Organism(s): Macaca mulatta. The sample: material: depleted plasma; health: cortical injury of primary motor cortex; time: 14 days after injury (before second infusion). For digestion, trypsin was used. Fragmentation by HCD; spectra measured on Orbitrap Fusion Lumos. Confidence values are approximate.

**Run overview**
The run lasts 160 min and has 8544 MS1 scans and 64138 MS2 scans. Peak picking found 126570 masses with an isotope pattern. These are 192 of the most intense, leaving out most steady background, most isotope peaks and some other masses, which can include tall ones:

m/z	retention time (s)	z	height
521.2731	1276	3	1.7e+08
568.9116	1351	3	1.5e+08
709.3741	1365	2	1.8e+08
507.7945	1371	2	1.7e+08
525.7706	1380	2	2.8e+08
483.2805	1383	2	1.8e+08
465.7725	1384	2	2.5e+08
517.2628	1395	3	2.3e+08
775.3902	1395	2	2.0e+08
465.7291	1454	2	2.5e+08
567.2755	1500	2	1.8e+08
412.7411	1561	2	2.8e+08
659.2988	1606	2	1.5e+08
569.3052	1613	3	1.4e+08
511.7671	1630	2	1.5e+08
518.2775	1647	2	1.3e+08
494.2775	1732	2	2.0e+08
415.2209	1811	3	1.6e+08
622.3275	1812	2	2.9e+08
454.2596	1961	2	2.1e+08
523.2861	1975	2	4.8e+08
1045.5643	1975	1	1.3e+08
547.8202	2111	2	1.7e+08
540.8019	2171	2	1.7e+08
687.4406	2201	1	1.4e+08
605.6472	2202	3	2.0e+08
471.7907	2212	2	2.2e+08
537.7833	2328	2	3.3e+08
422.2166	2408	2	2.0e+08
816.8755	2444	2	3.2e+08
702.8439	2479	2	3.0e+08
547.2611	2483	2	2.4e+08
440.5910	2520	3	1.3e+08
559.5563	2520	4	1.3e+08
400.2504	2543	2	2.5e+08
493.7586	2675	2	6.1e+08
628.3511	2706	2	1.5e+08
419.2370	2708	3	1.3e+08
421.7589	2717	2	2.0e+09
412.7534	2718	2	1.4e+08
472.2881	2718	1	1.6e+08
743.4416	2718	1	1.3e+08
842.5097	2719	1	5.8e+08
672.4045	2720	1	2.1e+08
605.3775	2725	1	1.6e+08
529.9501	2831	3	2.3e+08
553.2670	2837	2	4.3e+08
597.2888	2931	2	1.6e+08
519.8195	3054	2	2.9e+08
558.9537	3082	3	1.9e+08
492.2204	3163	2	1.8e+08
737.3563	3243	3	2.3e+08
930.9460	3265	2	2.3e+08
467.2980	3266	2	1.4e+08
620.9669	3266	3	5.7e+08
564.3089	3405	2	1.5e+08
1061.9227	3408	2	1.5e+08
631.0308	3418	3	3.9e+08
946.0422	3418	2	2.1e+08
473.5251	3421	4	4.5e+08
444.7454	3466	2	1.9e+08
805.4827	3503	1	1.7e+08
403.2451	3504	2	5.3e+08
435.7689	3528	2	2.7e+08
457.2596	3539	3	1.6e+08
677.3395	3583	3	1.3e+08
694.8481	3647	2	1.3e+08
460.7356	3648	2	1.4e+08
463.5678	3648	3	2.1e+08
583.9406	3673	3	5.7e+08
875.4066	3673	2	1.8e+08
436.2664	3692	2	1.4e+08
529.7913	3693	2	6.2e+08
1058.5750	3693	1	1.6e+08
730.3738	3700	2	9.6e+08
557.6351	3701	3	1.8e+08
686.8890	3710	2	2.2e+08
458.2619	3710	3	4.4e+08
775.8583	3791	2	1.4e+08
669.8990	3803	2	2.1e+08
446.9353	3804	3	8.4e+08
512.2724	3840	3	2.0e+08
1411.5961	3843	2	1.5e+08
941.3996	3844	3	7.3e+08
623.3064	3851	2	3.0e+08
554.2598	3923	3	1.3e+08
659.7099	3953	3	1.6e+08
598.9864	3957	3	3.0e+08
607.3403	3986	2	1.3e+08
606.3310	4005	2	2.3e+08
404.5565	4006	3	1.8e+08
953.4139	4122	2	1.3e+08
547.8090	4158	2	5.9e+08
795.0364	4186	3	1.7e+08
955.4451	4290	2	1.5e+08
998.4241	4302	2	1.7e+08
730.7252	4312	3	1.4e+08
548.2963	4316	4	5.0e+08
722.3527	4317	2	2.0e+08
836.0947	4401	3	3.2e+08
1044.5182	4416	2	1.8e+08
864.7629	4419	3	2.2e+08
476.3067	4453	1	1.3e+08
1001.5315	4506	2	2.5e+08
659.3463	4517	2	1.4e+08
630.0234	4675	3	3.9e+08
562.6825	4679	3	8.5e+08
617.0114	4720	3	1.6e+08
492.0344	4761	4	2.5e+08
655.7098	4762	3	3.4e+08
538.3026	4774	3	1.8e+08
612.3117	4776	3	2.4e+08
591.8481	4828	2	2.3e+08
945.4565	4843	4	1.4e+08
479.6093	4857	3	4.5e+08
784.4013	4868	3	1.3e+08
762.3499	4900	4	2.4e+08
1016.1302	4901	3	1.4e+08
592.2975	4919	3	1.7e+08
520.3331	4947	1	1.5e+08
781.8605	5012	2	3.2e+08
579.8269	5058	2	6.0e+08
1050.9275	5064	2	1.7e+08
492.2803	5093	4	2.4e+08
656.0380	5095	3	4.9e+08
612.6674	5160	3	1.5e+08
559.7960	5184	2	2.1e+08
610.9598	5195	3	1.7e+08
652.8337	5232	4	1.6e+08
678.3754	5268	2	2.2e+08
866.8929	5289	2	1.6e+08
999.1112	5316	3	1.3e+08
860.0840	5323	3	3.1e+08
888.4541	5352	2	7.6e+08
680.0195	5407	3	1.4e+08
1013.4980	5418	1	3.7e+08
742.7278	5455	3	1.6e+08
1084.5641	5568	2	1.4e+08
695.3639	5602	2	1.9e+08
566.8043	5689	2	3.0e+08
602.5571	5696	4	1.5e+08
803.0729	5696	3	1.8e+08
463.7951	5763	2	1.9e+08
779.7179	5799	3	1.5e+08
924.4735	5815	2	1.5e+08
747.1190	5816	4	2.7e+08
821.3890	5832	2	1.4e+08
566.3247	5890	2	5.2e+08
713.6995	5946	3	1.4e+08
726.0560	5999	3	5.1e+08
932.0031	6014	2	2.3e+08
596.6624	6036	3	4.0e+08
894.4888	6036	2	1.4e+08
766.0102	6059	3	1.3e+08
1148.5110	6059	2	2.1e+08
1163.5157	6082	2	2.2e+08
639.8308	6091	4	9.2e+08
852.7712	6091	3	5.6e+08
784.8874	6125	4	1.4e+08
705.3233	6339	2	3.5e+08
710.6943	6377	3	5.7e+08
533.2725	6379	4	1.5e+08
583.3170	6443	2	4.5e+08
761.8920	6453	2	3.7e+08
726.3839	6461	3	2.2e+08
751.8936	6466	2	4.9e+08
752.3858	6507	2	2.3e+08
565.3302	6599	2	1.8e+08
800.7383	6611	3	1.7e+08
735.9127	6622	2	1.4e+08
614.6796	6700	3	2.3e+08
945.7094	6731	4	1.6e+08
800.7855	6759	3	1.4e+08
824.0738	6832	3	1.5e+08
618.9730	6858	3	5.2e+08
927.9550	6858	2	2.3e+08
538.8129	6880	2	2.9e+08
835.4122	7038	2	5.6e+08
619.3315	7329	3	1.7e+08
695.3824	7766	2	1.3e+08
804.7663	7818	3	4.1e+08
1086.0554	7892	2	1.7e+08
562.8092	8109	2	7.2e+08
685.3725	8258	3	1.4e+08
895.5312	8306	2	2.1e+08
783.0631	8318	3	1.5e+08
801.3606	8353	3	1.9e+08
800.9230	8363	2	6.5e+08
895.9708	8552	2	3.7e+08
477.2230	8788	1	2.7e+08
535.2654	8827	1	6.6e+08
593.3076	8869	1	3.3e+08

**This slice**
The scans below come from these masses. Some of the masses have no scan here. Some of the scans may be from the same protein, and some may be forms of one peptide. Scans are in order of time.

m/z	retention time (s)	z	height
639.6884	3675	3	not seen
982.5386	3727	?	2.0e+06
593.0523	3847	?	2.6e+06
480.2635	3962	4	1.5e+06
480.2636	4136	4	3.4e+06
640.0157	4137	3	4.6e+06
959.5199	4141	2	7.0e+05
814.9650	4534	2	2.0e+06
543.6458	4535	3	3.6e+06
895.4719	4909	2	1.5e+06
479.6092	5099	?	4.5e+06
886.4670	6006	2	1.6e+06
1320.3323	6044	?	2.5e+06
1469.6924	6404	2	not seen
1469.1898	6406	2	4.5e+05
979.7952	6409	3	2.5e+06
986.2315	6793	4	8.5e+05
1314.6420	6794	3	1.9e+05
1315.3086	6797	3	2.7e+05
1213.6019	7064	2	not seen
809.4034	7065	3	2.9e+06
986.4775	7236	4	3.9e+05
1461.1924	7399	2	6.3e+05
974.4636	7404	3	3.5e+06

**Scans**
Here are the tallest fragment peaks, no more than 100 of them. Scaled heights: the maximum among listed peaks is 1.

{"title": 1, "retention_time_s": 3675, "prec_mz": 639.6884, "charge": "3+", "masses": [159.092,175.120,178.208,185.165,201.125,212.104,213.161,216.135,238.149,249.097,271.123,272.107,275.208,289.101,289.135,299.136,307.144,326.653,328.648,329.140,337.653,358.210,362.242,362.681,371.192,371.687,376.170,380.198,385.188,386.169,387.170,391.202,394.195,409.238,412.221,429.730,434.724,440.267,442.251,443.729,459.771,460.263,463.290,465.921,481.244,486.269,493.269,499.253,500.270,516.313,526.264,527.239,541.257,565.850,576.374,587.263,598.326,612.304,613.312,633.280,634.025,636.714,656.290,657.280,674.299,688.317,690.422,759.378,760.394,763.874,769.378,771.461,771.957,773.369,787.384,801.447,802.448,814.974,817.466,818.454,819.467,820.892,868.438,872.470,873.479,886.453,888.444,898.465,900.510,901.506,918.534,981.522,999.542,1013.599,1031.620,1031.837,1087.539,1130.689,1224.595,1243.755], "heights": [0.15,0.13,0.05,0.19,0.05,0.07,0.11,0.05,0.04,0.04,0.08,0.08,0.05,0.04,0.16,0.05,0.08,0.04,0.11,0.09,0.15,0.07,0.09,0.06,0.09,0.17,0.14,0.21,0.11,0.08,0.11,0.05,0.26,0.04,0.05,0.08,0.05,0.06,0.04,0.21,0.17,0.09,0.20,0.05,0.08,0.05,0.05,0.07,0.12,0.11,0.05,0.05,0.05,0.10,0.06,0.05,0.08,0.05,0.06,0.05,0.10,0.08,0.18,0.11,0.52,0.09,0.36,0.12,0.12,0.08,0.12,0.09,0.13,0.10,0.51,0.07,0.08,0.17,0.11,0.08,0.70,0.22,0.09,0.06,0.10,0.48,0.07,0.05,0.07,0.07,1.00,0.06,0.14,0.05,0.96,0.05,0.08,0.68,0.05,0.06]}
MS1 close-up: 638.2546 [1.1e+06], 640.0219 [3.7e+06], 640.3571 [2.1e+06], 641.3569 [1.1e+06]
Putative peptide: C[Carbamidomethyl]KSPNSIVIVENLTSKK
Reliability: 0.99
Other candidates: none
Protein: Complement factor H (CFH, H9H3P6)
Labelled peaks: 275.208 y2, 362.242 y3, 463.290 y4, 576.374 y5, 690.422 y6, 819.467 y7, 918.534 y8, 459.771 y8²⁺, 1031.620 y9, 516.313 y9²⁺, 1130.689 y10, 565.850 y10²⁺, 771.461 y14²⁺, 814.974 y15²⁺, 289.135 b2, 376.170 b3, 587.263 b5, 674.299 b6, 337.653 b6²⁺, 787.384 b7, 394.195 b7²⁺, 886.453 b8, 443.729 b8²⁺, 999.542 b9, 500.270 b9²⁺, 801.447 y7-H2O, 802.448 y7-NH3, 901.506 y8-NH3, 1013.599 y9-H2O, 271.123 b2-H2O, 272.107 b2-NH3, 656.290 b6-H2O, 657.280 b6-NH3, 328.648 b6-H2O²⁺, 329.140 b6-NH3²⁺, 769.378 b7-H2O, 385.188 b7-H2O²⁺, 868.438 b8-H2O, 434.724 b8-H2O²⁺, 981.522 b9-H2O, 634.025 precursor-NH3³⁺, 185.165 internal-IV-CO, 201.125 internal-SI, 212.104 internal-PN, 213.161 internal-IV, 216.135 internal-KS, 299.136 internal-SPN, 386.169 internal-SPNS, 412.221 internal-PNSI, 771.957 y14²⁺ iso1

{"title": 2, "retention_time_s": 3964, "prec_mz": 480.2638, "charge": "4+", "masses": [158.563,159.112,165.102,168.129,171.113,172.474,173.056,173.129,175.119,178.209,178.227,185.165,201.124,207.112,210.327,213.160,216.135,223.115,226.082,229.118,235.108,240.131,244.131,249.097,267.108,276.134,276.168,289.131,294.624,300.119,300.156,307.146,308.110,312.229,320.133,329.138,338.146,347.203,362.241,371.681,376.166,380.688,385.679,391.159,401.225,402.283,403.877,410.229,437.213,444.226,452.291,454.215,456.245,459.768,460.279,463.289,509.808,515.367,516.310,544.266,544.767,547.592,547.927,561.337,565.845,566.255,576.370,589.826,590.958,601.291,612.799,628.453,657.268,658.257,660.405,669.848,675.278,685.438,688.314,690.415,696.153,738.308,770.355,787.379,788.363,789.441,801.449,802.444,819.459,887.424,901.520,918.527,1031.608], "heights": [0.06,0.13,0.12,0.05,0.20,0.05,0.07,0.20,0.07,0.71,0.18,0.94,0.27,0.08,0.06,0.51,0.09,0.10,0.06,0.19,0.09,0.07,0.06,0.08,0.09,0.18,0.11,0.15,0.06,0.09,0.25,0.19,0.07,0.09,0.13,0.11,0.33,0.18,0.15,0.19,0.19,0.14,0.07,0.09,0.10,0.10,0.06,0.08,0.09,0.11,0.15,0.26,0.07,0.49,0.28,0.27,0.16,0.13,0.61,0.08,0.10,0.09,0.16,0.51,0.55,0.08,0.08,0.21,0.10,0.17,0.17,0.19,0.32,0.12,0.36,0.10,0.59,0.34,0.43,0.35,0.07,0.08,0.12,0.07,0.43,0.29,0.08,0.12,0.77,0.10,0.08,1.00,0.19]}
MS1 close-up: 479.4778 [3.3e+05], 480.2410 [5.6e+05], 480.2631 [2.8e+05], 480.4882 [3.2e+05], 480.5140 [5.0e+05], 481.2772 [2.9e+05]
Relative to scan 1, the neutral mass is about 0.98 Da heavier. Shared peaks include scan 1's y5, y6, y7, y8, y8²⁺, y9, y9²⁺ and y10²⁺. Shifted by that mass, divided by the ion's charge: that scan's b6 to 675.278, b6²⁺ to 338.146, b7 to 788.363, b8 to 887.424.
Putative peptide: C[Carbamidomethyl]KSPN[Deamidated]SIVIVENLTSKK
Reliability: 0.95
Other candidates: none
Protein: Complement factor H (CFH, H9H3P6)
Labelled peaks: 362.241 y3, 463.289 y4, 576.370 y5, 690.415 y6, 819.459 y7, 410.229 y7²⁺, 918.527 y8, 459.768 y8²⁺, 1031.608 y9, 516.310 y9²⁺, 565.845 y10²⁺, 289.131 b2, 376.166 b3, 294.624 b5²⁺, 675.278 b6, 338.146 b6²⁺, 788.363 b7, 887.424 b8, 801.449 y7-H2O, 401.225 y7-H2O²⁺, 657.268 b6-H2O, 658.257 b6-NH3, 329.138 b6-H2O²⁺, 770.355 b7-H2O, 385.679 b7-H2O²⁺, 173.129 internal-SI-CO, 185.165 internal-IV-CO, 201.124 internal-SI, 213.160 internal-IV, 216.135 internal-KS, 229.118 internal-VE, 300.119 internal-SPN[Deamidated], 312.229 internal-VIV, 456.245 internal-IVEN

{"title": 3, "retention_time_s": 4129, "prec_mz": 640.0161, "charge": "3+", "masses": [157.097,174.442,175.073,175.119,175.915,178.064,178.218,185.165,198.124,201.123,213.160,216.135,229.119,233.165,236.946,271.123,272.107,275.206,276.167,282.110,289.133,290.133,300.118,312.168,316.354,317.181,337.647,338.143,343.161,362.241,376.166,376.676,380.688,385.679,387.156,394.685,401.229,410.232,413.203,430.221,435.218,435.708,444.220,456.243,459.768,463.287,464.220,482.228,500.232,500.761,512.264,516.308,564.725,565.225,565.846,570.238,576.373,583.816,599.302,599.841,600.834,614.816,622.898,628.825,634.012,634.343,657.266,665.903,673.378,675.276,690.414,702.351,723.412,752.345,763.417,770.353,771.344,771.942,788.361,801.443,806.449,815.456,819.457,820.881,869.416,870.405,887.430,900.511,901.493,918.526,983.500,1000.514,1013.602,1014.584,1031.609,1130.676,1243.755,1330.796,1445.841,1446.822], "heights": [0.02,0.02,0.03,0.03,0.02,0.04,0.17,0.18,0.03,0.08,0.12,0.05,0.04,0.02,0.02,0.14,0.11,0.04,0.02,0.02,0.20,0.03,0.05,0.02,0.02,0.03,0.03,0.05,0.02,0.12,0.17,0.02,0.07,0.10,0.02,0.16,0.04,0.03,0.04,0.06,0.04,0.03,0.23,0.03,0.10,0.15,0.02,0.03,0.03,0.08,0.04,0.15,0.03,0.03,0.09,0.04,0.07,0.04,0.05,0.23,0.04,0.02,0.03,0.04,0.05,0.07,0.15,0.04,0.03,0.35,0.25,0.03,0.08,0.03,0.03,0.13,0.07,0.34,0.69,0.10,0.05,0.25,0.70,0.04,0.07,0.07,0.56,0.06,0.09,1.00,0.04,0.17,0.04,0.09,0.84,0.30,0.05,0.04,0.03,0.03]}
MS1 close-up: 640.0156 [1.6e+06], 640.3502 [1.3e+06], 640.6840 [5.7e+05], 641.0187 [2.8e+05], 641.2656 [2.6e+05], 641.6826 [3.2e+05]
Same neutral mass as scan 2, in a different charge state, but 3 min later. Shared peaks include that scan's y6, y7, y7²⁺, y8, y8²⁺, y9, y9²⁺ and y10²⁺.
Putative peptide: C[Carbamidomethyl]KSPN[Deamidated]SIVIVENLTSKK
Reliability: 0.98
Other candidates: none
Protein: Complement factor H (CFH, H9H3P6)
Labelled peaks: 275.206 y2, 362.241 y3, 463.287 y4, 576.373 y5, 690.414 y6, 819.457 y7, 410.232 y7²⁺, 918.526 y8, 459.768 y8²⁺, 1031.609 y9, 516.308 y9²⁺, 1130.676 y10, 565.846 y10²⁺, 1243.755 y11, 1330.796 y12, 665.903 y12²⁺, 723.412 y13²⁺, 771.942 y14²⁺, 815.456 y15²⁺, 289.133 b2, 376.166 b3, 675.276 b6, 338.143 b6²⁺, 788.361 b7, 394.685 b7²⁺, 887.430 b8, 444.220 b8²⁺, 1000.514 b9, 500.761 b9²⁺, 614.816 b11²⁺, 801.443 y7-H2O, 401.229 y7-H2O²⁺, 900.511 y8-H2O, 901.493 y8-NH3, 1013.602 y9-H2O, 1014.584 y9-NH3, 806.449 y15-H2O²⁺, 271.123 b2-H2O, 272.107 b2-NH3, 570.238 b5-H2O, 657.266 b6-H2O, 770.353 b7-H2O, 385.679 b7-H2O²⁺, 869.416 b8-H2O, 870.405 b8-NH3, 435.218 b8-H2O²⁺, 435.708 b8-NH3²⁺, 634.012 precursor-H2O³⁺, 634.343 precursor-NH3³⁺, 185.165 internal-IV-CO, 198.124 internal-KS-H2O, 201.123 internal-SI, 213.160 internal-IV, 216.135 internal-KS, 229.119 internal-VE, 282.110 internal-SPN[Deamidated]-H2O, 300.118 internal-SPN[Deamidated], 317.181 internal-TSK, 343.161 internal-VEN, 413.203 internal-PN[Deamidated]SI, 456.243 internal-IVEN

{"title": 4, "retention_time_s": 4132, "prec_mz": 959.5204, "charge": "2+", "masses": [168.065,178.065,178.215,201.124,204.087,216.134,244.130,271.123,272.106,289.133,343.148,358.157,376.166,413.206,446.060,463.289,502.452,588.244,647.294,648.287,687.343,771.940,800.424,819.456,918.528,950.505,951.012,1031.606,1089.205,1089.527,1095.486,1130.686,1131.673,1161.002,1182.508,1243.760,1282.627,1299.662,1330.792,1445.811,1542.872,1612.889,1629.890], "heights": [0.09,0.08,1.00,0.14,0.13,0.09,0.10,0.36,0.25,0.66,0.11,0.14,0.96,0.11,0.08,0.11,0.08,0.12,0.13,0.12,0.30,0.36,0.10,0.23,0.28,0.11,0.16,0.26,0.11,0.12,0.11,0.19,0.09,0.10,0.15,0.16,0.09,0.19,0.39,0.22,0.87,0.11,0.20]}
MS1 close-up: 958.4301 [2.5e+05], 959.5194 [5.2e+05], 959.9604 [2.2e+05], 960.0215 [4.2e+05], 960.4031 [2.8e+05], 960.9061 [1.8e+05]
The same neutral mass as scan 2, at another charge, but 3 min later. Shared peaks include scan 2's b2, b3, y4, y7, y8 and y9.
Putative peptide: C[Carbamidomethyl]KSPN[Deamidated]SIVIVENLTSKK
Reliability: 0.99
Other candidates: none
Protein: Complement factor H (CFH, H9H3P6)
Labelled peaks: 463.289 y4, 819.456 y7, 918.528 y8, 1031.606 y9, 1130.686 y10, 1243.760 y11, 1330.792 y12, 1445.811 y13, 1542.872 y14, 771.940 y14²⁺, 1629.890 y15, 289.133 b2, 376.166 b3, 588.244 b5, 1612.889 y15-NH3, 271.123 b2-H2O, 272.106 b2-NH3, 358.157 b3-H2O, 950.505 precursor-H2O²⁺, 951.012 precursor-NH3²⁺, 201.124 internal-SI, 216.134 internal-KS, 413.206 internal-PN[Deamidated]SI

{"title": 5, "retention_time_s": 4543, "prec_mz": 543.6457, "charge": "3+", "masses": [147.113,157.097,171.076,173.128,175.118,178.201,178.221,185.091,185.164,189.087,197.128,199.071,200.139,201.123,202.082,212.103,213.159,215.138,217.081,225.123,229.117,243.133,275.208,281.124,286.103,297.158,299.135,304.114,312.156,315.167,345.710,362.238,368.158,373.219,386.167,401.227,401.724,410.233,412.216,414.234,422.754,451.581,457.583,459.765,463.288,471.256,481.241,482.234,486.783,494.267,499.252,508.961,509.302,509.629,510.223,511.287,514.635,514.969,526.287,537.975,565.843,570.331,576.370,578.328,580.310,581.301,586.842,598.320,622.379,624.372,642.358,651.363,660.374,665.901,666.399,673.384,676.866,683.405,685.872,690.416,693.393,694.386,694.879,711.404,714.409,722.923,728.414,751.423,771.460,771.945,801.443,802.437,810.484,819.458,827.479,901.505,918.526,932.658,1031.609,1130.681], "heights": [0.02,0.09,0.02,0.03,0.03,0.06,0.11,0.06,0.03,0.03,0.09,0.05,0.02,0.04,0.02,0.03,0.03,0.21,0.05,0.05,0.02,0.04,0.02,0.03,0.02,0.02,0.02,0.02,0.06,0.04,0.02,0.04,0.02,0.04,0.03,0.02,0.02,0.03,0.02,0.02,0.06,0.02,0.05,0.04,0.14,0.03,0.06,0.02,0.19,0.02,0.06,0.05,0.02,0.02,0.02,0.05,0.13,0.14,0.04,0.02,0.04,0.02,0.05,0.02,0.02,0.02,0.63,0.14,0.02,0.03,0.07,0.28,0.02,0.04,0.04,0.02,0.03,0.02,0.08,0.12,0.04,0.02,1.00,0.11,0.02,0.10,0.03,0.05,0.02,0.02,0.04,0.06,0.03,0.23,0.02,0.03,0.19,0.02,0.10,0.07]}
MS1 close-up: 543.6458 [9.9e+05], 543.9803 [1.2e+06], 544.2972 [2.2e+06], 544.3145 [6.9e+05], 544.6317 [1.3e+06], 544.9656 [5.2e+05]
Relative to scan 1, this peptide measures about 288.13 Da lighter. Shared peaks include scan 1's y5, y6, y7, y8, y8²⁺, y9, y10 and y10²⁺. Shifted by that mass: that scan's b5 to 299.135 (b3 here), b6 to 386.167 (b4 here), b7 to 499.252 (b5 here), b8 to 598.320 (b6 here), b9 to 711.404 (b7 here).
Putative peptide: SPNSIVIVENLTSKK
Reliability: 0.99
Other candidates: none
Protein: Complement factor H (CFH, H9H3P6)
Labelled peaks: 147.113 y1, 275.208 y2, 362.238 y3, 463.288 y4, 576.370 y5, 690.416 y6, 345.710 y6²⁺, 819.458 y7, 410.233 y7²⁺, 918.526 y8, 459.765 y8²⁺, 1031.609 y9, 1130.681 y10, 565.843 y10²⁺, 622.379 y11²⁺, 665.901 y12²⁺, 722.923 y13²⁺, 514.635 y14³⁺, 185.091 b2, 299.135 b3, 386.167 b4, 499.252 b5, 598.320 b6, 711.404 b7, 673.384 y6-NH3, 801.443 y7-H2O, 802.437 y7-NH3, 401.227 y7-H2O²⁺, 401.724 y7-NH3²⁺, 901.505 y8-NH3, 714.409 y13-NH3²⁺, 281.124 b3-H2O, 368.158 b4-H2O, 481.241 b5-H2O, 580.310 b6-H2O, 693.393 b7-H2O, 157.097 a2, 471.256 a5, 683.405 a7, 537.975 precursor-NH3³⁺, 297.158 internal-NSI-H2O, 315.167 internal-NSI, 414.234 internal-NSIV, 511.287 internal-PNSIV, 624.372 internal-PNSIVI, 514.969 y14³⁺ iso1, 666.399 y12²⁺ iso1

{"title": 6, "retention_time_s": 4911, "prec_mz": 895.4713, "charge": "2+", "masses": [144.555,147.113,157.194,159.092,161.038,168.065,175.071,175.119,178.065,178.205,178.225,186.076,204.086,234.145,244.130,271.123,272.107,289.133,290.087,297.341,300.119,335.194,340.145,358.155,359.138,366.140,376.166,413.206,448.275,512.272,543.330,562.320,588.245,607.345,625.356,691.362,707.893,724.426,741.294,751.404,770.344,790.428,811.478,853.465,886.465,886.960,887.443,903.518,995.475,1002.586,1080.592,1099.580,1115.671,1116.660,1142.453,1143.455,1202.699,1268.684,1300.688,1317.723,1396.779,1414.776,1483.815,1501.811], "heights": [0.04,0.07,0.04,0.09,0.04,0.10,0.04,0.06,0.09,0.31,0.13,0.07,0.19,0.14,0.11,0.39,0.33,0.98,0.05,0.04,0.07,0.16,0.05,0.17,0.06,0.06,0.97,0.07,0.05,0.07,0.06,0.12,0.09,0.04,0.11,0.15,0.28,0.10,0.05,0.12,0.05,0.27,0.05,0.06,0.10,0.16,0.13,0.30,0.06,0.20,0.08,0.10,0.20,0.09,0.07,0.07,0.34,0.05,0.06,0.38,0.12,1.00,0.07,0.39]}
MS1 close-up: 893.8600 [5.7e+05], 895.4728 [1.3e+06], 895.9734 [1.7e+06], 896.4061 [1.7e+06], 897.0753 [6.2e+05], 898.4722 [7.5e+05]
Compared with scan 2, the neutral mass is about 128.10 Da lighter. Shared peaks include that scan's b2, b3 and b8. Shifted by that mass: scan 2's y3 to 234.145 (y2 here), y4 to 335.194 (y3 here), y5 to 448.275 (y4 here), y6 to 562.320 (y5 here), y7 to 691.362 (y6 here).
Putative peptide: C[Carbamidomethyl]KSPN[Deamidated]SIVIVENLTSK
Reliability: 0.98
Other candidates: none
Protein: Complement factor H (CFH, H9H3P6)
Labelled peaks: 147.113 y1, 234.145 y2, 335.194 y3, 448.275 y4, 562.320 y5, 691.362 y6, 790.428 y7, 903.518 y8, 1002.586 y9, 1115.671 y10, 1202.699 y11, 1317.723 y12, 1414.776 y13, 707.893 y13²⁺, 1501.811 y14, 751.404 y14²⁺, 289.133 b2, 376.166 b3, 588.245 b5, 887.443 b8, 1099.580 b10, 1300.688 y12-NH3, 1396.779 y13-H2O, 1483.815 y14-H2O, 271.123 b2-H2O, 272.107 b2-NH3, 358.155 b3-H2O, 359.138 b3-NH3, 770.344 b7-H2O, 886.465 precursor-H2O²⁺, 886.960 precursor-NH3²⁺, 300.119 internal-SPN[Deamidated], 413.206 internal-PN[Deamidated]SI, 512.272 internal-PN[Deamidated]SIV, 625.356 internal-PN[Deamidated]SIVI

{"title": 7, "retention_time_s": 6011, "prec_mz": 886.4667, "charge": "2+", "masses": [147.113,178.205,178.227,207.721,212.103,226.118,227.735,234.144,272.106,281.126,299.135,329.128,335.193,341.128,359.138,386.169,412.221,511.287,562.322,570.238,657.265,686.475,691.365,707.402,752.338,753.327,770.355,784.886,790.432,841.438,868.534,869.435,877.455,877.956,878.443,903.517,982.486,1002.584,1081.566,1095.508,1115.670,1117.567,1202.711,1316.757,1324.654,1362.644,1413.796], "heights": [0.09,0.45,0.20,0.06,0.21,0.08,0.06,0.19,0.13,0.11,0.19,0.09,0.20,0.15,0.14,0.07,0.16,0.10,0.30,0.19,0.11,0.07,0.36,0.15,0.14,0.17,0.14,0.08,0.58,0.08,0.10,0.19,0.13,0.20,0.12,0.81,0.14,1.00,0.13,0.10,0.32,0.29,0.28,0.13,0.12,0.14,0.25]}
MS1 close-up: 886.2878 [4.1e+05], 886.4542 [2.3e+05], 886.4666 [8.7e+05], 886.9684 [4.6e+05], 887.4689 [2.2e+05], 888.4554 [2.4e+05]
Compared with scan 6, the neutral mass is about 18.01 Da lighter. Shared peaks include that scan's y3, y5, y6, y7, y8, y9, y10 and y11. Shifted by that mass: that scan's b5 to 570.238, b8 to 869.435, b10 to 1081.566.
Putative peptide: C[Pyro-carbamidomethyl]KSPNSIVIVENLTSK
Reliability: 0.75
Other candidates: none
Protein: Complement factor H (CFH, H9H3P6), if the peptide is right
Labelled peaks: 147.113 y1, 234.144 y2, 335.193 y3, 562.322 y5, 691.365 y6, 790.432 y7, 903.517 y8, 1002.584 y9, 1115.670 y10, 1202.711 y11, 1316.757 y12, 1413.796 y13, 707.402 y13²⁺, 272.106 b2, 359.138 b3, 570.238 b5, 657.265 b6, 770.355 b7, 869.435 b8, 982.486 b9, 1081.566 b10, 1324.654 b12, 341.128 b3-H2O, 752.338 b7-H2O, 753.327 b7-NH3, 877.455 precursor-H2O²⁺, 877.956 precursor-NH3²⁺, 212.103 internal-PN, 281.126 internal-SPN-H2O, 299.135 internal-SPN, 386.169 internal-SPNS, 412.221 internal-PNSI, 511.287 internal-PNSIV

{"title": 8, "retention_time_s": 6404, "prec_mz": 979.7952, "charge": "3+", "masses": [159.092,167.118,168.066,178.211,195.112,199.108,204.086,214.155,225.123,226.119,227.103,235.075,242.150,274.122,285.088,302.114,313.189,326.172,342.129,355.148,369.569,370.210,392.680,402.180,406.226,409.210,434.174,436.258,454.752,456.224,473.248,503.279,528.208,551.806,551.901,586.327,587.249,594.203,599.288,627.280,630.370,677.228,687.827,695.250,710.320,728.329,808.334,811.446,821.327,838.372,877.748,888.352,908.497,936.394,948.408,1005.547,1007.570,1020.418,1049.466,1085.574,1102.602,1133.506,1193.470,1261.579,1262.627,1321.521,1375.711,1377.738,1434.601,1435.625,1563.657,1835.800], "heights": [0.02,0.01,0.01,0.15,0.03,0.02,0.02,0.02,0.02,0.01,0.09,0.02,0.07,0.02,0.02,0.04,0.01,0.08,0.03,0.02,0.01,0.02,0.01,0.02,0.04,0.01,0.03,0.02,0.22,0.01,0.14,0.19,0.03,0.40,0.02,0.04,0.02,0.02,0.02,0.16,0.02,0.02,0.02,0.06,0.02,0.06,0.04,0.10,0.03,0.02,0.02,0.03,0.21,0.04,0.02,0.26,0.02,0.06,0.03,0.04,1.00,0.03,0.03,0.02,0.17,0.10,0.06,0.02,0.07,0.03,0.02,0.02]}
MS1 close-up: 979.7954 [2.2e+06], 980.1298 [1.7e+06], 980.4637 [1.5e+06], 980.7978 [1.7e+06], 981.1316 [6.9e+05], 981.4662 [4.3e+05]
Putative peptide: WDPEVTC[Carbamidomethyl]SM[Oxidation]AQIQLC[Carbamidomethyl]PPPPQIPNSR
Reliability: 0.99
Other candidates: none
Protein: Complement factor H (CFH, H9H3P6)
Labelled peaks: 473.248 y4, 586.327 y5, 811.446 y7, 406.226 y7²⁺, 908.497 y8, 454.752 y8²⁺, 1005.547 y9, 503.279 y9²⁺, 1102.602 y10, 551.806 y10²⁺, 1262.627 y11, 1375.711 y12, 302.114 b2, 528.208 b4, 627.280 b5, 728.329 b6, 888.352 b7, 1193.470 b10, 1321.521 b11, 1434.601 b12, 1835.800 b15, 456.224 y4-NH3, 1085.574 y10-NH3, 710.320 b6-H2O, 274.122 a2, 599.288 a5, 167.118 internal-PP-CO, 195.112 internal-PP, 199.108 internal-PE-CO, 214.155 internal-QI-CO, 226.119 internal-PQ, 227.103 internal-PE, 235.075 internal-SM[Oxidation], 242.150 internal-QI, 313.189 internal-AQI, 326.172 internal-PEV, 342.129 internal-DPE, 370.210 internal-QIQ, 402.180 internal-QLC[Carbamidomethyl], 434.174 internal-SM[Oxidation]AQ, 436.258 internal-PPQI, 587.249 internal-PEVTC[Carbamidomethyl], 159.092 imm W

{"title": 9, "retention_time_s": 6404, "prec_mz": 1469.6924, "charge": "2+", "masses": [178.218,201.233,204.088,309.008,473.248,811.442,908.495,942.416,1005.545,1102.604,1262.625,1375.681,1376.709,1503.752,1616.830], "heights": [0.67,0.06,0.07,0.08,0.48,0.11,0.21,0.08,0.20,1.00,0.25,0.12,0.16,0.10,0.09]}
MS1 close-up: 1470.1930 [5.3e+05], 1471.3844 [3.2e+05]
Putative peptide: WDPEVTC[Carbamidomethyl]SM[Oxidation]AQIQLC[Carbamidomethyl]PPPPQIPNSR selected as M+1
Reliability: 0.60
Other candidates: W[Oxidation]DPEVTC[Carbamidomethyl]SMAQIQLC[Carbamidomethyl]PPPPQIPNSR selected as M+1, probability 0.25
The peaks do not settle the modification site.
Protein: Complement factor H (CFH, H9H3P6)
Labelled peaks for the leading candidate: 473.248 y4, 811.442 y7, 908.495 y8, 1005.545 y9, 1102.604 y10, 1262.625 y11, 1503.752 y13, 1616.830 y14

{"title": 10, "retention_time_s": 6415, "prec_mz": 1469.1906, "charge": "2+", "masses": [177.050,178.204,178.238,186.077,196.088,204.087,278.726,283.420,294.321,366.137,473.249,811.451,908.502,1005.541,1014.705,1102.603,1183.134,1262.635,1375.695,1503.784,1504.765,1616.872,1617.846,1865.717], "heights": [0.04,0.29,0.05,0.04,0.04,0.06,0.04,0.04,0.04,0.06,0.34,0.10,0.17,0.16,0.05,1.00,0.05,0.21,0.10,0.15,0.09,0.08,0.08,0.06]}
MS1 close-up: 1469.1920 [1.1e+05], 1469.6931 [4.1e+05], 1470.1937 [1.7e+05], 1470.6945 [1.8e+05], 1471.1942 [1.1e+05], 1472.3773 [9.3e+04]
The same neutral mass as scan 8, in a different charge state and at about the same time. The peaks in common include scan 8's y4, y7, y8, y9, y10 and y11.
Putative peptide: WDPEVTC[Carbamidomethyl]SM[Oxidation]AQIQLC[Carbamidomethyl]PPPPQIPNSR
Reliability: 0.90
Other candidates: none
Protein: Complement factor H (CFH, H9H3P6)
Labelled peaks: 473.249 y4, 811.451 y7, 908.502 y8, 1005.541 y9, 1102.603 y10, 1262.635 y11, 1503.784 y13, 1616.872 y14

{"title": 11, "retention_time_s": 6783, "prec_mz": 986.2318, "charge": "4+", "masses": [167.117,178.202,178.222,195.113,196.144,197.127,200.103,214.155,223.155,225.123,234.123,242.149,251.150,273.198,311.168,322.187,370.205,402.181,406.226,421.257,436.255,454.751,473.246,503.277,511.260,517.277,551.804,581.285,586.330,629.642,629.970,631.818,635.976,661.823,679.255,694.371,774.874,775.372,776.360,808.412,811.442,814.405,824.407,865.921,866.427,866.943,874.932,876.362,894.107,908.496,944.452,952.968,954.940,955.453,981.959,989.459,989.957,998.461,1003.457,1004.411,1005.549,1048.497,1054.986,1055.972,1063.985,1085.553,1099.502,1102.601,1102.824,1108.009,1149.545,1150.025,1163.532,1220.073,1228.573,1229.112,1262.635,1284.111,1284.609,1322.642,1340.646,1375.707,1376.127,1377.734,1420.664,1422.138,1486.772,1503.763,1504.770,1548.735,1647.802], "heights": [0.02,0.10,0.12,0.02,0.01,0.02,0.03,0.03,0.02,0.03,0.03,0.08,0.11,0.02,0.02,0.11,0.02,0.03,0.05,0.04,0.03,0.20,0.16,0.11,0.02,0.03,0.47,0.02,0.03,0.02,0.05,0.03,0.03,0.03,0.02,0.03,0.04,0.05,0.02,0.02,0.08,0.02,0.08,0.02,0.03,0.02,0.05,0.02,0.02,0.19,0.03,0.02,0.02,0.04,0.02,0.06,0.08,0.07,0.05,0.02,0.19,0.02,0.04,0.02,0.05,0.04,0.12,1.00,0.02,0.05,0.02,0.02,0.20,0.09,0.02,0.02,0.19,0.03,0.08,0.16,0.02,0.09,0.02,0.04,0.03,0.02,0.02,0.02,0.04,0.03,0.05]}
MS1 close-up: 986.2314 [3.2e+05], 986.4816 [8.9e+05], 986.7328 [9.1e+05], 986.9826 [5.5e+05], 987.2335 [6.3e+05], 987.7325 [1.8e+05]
Against scan 10, this peptide measures about 1004.53 Da heavier. Shared peaks include scan 10's y4, y7, y8, y9, y10, y11 and y13.
Putative peptide: LHAVC[Carbamidomethyl]INGRWDPEVTC[Carbamidomethyl]SMAQIQLC[Carbamidomethyl]PPPPQIPNSR
Reliability: 0.99
Other candidates: none
Protein: Complement factor H (CFH, H9H3P6)
Labelled peaks: 473.246 y4, 586.330 y5, 811.442 y7, 406.226 y7²⁺, 908.496 y8, 454.751 y8²⁺, 1005.549 y9, 503.277 y9²⁺, 1102.601 y10, 551.804 y10²⁺, 1262.635 y11, 631.818 y11²⁺, 1375.707 y12, 1503.763 y13, 251.150 b2, 322.187 b3, 421.257 b4, 581.285 b5, 694.371 b6, 808.412 b7, 1322.642 b11, 661.823 b11²⁺, 1548.735 b13, 774.874 b13²⁺, 1647.802 b14, 824.407 b14²⁺, 874.932 b15²⁺, 954.940 b16²⁺, 998.461 b17²⁺, 1063.985 b18²⁺, 1099.502 b19²⁺, 1163.532 b20²⁺, 1220.073 b21²⁺, 1284.111 b22²⁺, 1340.646 b23²⁺, 894.107 b23³⁺, 1420.664 b24²⁺, 865.921 b15-H2O²⁺, 866.427 b15-NH3²⁺, 989.459 b17-H2O²⁺, 989.957 b17-NH3²⁺, 1054.986 b18-H2O²⁺, 223.155 a2, 167.117 internal-PP-CO, 195.113 internal-PP, 200.103 internal-AQ, 214.155 internal-QI-CO, 242.149 internal-QI, 402.181 internal-QLC[Carbamidomethyl], 436.255 internal-PPQI, 517.277 internal-PPPPQ, 775.372 b13²⁺ iso1, 1284.609 b22²⁺ iso1, 1504.770 y13 iso1

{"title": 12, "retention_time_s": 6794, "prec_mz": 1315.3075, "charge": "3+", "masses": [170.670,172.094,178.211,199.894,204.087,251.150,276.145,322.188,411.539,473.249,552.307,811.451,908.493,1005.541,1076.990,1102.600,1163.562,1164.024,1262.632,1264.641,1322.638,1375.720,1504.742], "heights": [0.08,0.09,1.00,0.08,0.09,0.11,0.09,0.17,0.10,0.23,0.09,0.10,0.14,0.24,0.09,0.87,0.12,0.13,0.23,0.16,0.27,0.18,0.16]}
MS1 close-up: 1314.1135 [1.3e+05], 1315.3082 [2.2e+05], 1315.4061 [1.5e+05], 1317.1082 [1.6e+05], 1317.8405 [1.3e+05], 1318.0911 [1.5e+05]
Putative peptide: LHAVC[Carbamidomethyl]INGRWDPEVTC[Carbamidomethyl]SMAQIQLC[Carbamidomethyl]PPPPQIPNSR selected as M+2
Reliability: 0.80
Other candidates: none
Protein: Complement factor H (CFH, H9H3P6), if the peptide is right
Labelled peaks: 473.249 y4, 811.451 y7, 908.493 y8, 1005.541 y9, 1102.600 y10, 1262.632 y11, 1375.720 y12, 251.150 b2, 322.188 b3, 1322.638 b11

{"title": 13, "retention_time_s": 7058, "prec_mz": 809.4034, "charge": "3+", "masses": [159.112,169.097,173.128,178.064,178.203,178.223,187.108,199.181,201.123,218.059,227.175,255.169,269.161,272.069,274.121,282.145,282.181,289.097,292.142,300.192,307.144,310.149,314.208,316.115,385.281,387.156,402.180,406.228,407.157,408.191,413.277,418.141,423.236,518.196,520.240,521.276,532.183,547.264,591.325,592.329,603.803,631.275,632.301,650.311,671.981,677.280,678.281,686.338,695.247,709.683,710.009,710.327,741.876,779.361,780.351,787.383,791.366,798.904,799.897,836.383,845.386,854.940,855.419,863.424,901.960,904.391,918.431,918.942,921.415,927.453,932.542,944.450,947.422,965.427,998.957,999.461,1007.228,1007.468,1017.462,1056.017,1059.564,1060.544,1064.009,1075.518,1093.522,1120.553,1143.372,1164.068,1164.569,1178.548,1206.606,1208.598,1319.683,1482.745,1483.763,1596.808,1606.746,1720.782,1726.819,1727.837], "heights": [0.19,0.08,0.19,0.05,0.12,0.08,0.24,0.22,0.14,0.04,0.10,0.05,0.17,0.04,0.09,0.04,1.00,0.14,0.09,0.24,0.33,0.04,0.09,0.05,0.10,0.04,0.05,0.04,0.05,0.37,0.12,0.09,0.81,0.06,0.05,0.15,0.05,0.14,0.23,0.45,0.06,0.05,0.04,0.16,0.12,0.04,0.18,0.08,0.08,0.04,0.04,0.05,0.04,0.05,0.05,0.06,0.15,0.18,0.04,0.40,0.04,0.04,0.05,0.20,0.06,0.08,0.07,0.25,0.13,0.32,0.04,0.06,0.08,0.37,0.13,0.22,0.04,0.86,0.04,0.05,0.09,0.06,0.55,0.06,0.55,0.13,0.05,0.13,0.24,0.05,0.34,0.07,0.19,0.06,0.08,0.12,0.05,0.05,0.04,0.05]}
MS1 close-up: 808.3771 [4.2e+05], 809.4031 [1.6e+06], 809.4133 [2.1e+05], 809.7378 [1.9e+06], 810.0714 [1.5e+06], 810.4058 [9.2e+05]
Putative peptide: VSLLC[Carbamidomethyl]QENYLIKEGEEITC[Carbamidomethyl]K
Reliability: 0.99
Other candidates: none
Protein: Complement factor H (CFH, H9H3P6)
Labelled peaks: 307.144 y2, 408.191 y3, 521.276 y4, 779.361 y6, 836.383 y7, 965.427 y8, 1093.522 y9, 547.264 y9²⁺, 1206.606 y10, 603.803 y10²⁺, 1319.683 y11, 1482.745 y12, 741.876 y12²⁺, 1596.808 y13, 798.904 y13²⁺, 863.424 y14²⁺, 927.453 y15²⁺, 1007.468 y16²⁺, 1064.009 y17²⁺, 1120.553 y18²⁺, 1164.068 y19²⁺, 187.108 b2, 300.192 b3, 413.277 b4, 944.450 b8, 947.422 y8-H2O, 1075.518 y9-H2O, 918.942 y15-NH3²⁺, 998.957 y16-NH3²⁺, 169.097 b2-H2O, 282.181 b3-H2O, 159.112 a2, 385.281 a4, 173.128 internal-SL-CO, 199.181 internal-LL-CO, 201.123 internal-SL, 227.175 internal-LL, 274.121 internal-LC[Carbamidomethyl], 289.097 internal-C[Carbamidomethyl]Q, 314.208 internal-SLL, 316.115 internal-EGE, 402.180 internal-LC[Carbamidomethyl]Q, 407.157 internal-ENY, 418.141 internal-C[Carbamidomethyl]QE, 520.240 internal-ENYL, 532.183 internal-C[Carbamidomethyl]QEN, 999.461 y16-NH3²⁺ iso1, 1164.569 y19²⁺ iso1

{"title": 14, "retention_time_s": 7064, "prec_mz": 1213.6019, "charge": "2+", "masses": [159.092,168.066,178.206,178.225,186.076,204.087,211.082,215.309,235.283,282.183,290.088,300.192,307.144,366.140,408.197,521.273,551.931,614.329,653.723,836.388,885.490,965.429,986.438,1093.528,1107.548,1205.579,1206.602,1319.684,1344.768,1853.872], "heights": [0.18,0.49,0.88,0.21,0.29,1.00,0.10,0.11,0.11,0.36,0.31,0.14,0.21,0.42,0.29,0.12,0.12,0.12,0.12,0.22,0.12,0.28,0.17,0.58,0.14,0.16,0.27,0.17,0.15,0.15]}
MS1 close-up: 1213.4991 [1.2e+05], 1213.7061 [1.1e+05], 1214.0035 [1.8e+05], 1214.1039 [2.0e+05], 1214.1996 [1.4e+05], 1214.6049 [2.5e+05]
The same neutral mass as scan 13, at another charge and at about the same time. Shared peaks include scan 13's y2, y3, y4, y7, y8, y9, y10 and y11.
Putative peptide: VSLLC[Carbamidomethyl]QENYLIKEGEEITC[Carbamidomethyl]K
Reliability: 0.99
Other candidates: none
Protein: Complement factor H (CFH, H9H3P6)
Labelled peaks: 307.144 y2, 408.197 y3, 521.273 y4, 836.388 y7, 965.429 y8, 1093.528 y9, 1206.602 y10, 1319.684 y11, 1853.872 y15, 300.192 b3, 282.183 b3-H2O

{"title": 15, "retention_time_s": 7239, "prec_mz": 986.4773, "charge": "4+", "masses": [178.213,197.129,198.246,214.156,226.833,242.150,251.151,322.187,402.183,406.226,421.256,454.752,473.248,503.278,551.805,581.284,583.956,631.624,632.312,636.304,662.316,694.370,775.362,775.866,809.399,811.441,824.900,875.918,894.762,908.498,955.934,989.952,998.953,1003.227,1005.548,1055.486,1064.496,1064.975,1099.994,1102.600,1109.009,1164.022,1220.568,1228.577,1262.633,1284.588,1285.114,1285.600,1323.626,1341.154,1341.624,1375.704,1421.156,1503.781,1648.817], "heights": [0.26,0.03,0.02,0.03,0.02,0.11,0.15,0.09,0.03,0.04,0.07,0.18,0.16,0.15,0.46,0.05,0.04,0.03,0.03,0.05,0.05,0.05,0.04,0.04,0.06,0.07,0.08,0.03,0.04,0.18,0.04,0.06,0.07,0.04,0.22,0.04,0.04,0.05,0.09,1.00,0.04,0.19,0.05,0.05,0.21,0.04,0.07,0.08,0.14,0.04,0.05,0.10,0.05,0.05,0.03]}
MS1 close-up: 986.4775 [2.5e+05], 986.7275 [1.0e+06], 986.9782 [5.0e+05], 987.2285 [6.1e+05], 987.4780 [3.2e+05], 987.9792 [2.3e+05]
Against scan 11, this peptide measures about 0.98 Da heavier. The peaks in common include scan 11's y8²⁺, y9, y9²⁺, y10, y10²⁺, y11, y12 and y13. Shifted by that mass, divided by the ion's charge: that scan's b7 to 809.399, b11 to 1323.626, b11²⁺ to 662.316, b13²⁺ to 775.362, b14²⁺ to 824.900.
Putative peptide: LHAVC[Carbamidomethyl]IN[Deamidated]GRWDPEVTC[Carbamidomethyl]SMAQIQLC[Carbamidomethyl]PPPPQIPNSR
Reliability: 0.98
Other candidates: none
Protein: Complement factor H (CFH, H9H3P6)
Labelled peaks: 473.248 y4, 811.441 y7, 406.226 y7²⁺, 908.498 y8, 454.752 y8²⁺, 1005.548 y9, 503.278 y9²⁺, 1102.600 y10, 551.805 y10²⁺, 1262.633 y11, 1375.704 y12, 1503.781 y13, 251.151 b2, 322.187 b3, 421.256 b4, 581.284 b5, 694.370 b6, 809.399 b7, 1323.626 b11, 662.316 b11²⁺, 775.362 b13²⁺, 824.900 b14²⁺, 583.956 b15³⁺, 998.953 b17²⁺, 1099.994 b19²⁺, 1164.022 b20²⁺, 1220.568 b21²⁺, 1284.588 b22²⁺, 1421.156 b24²⁺, 989.952 b17-H2O²⁺, 214.156 internal-QI-CO, 242.150 internal-QI, 402.183 internal-QLC[Carbamidomethyl], 775.866 b13²⁺ iso1

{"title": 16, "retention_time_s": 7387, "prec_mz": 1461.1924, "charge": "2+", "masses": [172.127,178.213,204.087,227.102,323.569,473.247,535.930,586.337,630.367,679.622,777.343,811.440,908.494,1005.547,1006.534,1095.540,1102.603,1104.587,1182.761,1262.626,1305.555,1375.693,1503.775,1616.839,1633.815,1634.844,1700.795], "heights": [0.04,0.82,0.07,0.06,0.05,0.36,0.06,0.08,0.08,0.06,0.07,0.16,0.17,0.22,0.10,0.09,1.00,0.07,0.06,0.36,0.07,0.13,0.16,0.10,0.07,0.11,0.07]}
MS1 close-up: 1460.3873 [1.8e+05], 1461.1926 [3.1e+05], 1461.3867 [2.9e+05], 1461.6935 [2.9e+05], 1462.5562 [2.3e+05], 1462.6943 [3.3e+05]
Compared with scan 8, the neutral mass is about 15.99 Da lighter. The peaks in common include scan 8's y4, y5, y7, y8, y9, y10 and y11.
Putative peptide: WDPEVTC[Carbamidomethyl]SMAQIQLC[Carbamidomethyl]PPPPQIPNSR
Reliability: 0.90
Other candidates: none
Protein: Complement factor H (CFH, H9H3P6)
Labelled peaks: 473.247 y4, 586.337 y5, 811.440 y7, 908.494 y8, 1005.547 y9, 1102.603 y10, 1262.626 y11, 1503.775 y13, 1616.839 y14, 227.102 internal-PE

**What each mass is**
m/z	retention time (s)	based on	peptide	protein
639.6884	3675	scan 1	C[Carbamidomethyl]KSPNSIVIVENLTSKK	CFH
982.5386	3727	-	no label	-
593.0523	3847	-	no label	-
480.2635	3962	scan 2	C[Carbamidomethyl]KSPN[Deamidated]SIVIVENLTSKK	CFH
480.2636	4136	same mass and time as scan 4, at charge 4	C[Carbamidomethyl]KSPN[Deamidated]SIVIVENLTSKK	CFH
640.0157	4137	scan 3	C[Carbamidomethyl]KSPN[Deamidated]SIVIVENLTSKK	CFH
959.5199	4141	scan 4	C[Carbamidomethyl]KSPN[Deamidated]SIVIVENLTSKK	CFH
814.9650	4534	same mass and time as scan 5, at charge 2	SPNSIVIVENLTSKK	CFH
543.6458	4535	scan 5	SPNSIVIVENLTSKK	CFH
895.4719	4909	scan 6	C[Carbamidomethyl]KSPN[Deamidated]SIVIVENLTSK	CFH
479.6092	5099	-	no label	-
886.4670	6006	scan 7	C[Pyro-carbamidomethyl]KSPNSIVIVENLTSK (uncertain)	CFH, if the peptide is right
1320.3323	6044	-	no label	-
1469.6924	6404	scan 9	WDPEVTC[Carbamidomethyl]SM[Oxidation]AQIQLC[Carbamidomethyl]PPPPQIPNSR selected as M+1 (site uncertain)	CFH
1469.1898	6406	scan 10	WDPEVTC[Carbamidomethyl]SM[Oxidation]AQIQLC[Carbamidomethyl]PPPPQIPNSR	CFH
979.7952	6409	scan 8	WDPEVTC[Carbamidomethyl]SM[Oxidation]AQIQLC[Carbamidomethyl]PPPPQIPNSR	CFH
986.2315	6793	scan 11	LHAVC[Carbamidomethyl]INGRWDPEVTC[Carbamidomethyl]SMAQIQLC[Carbamidomethyl]PPPPQIPNSR	CFH
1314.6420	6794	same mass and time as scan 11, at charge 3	LHAVC[Carbamidomethyl]INGRWDPEVTC[Carbamidomethyl]SMAQIQLC[Carbamidomethyl]PPPPQIPNSR	CFH
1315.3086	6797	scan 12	LHAVC[Carbamidomethyl]INGRWDPEVTC[Carbamidomethyl]SMAQIQLC[Carbamidomethyl]PPPPQIPNSR selected as M+2 (uncertain)	CFH, if the peptide is right
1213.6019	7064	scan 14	VSLLC[Carbamidomethyl]QENYLIKEGEEITC[Carbamidomethyl]K	CFH
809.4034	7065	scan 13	VSLLC[Carbamidomethyl]QENYLIKEGEEITC[Carbamidomethyl]K	CFH
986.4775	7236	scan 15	LHAVC[Carbamidomethyl]IN[Deamidated]GRWDPEVTC[Carbamidomethyl]SMAQIQLC[Carbamidomethyl]PPPPQIPNSR	CFH
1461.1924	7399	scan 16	WDPEVTC[Carbamidomethyl]SMAQIQLC[Carbamidomethyl]PPPPQIPNSR	CFH
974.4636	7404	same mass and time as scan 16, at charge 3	WDPEVTC[Carbamidomethyl]SMAQIQLC[Carbamidomethyl]PPPPQIPNSR	CFH

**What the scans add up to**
- Scans 1, 2, 3, 4, 5, 6, 8, 9, 10, 11, 13, 14, 15 and 16: 6 peptides of Complement factor H (CFH, H9H3P6). These scans cover residues 753-769, 788-821 and 835-854 of its 1235 residues. Scans 7 and 12 may belong here too.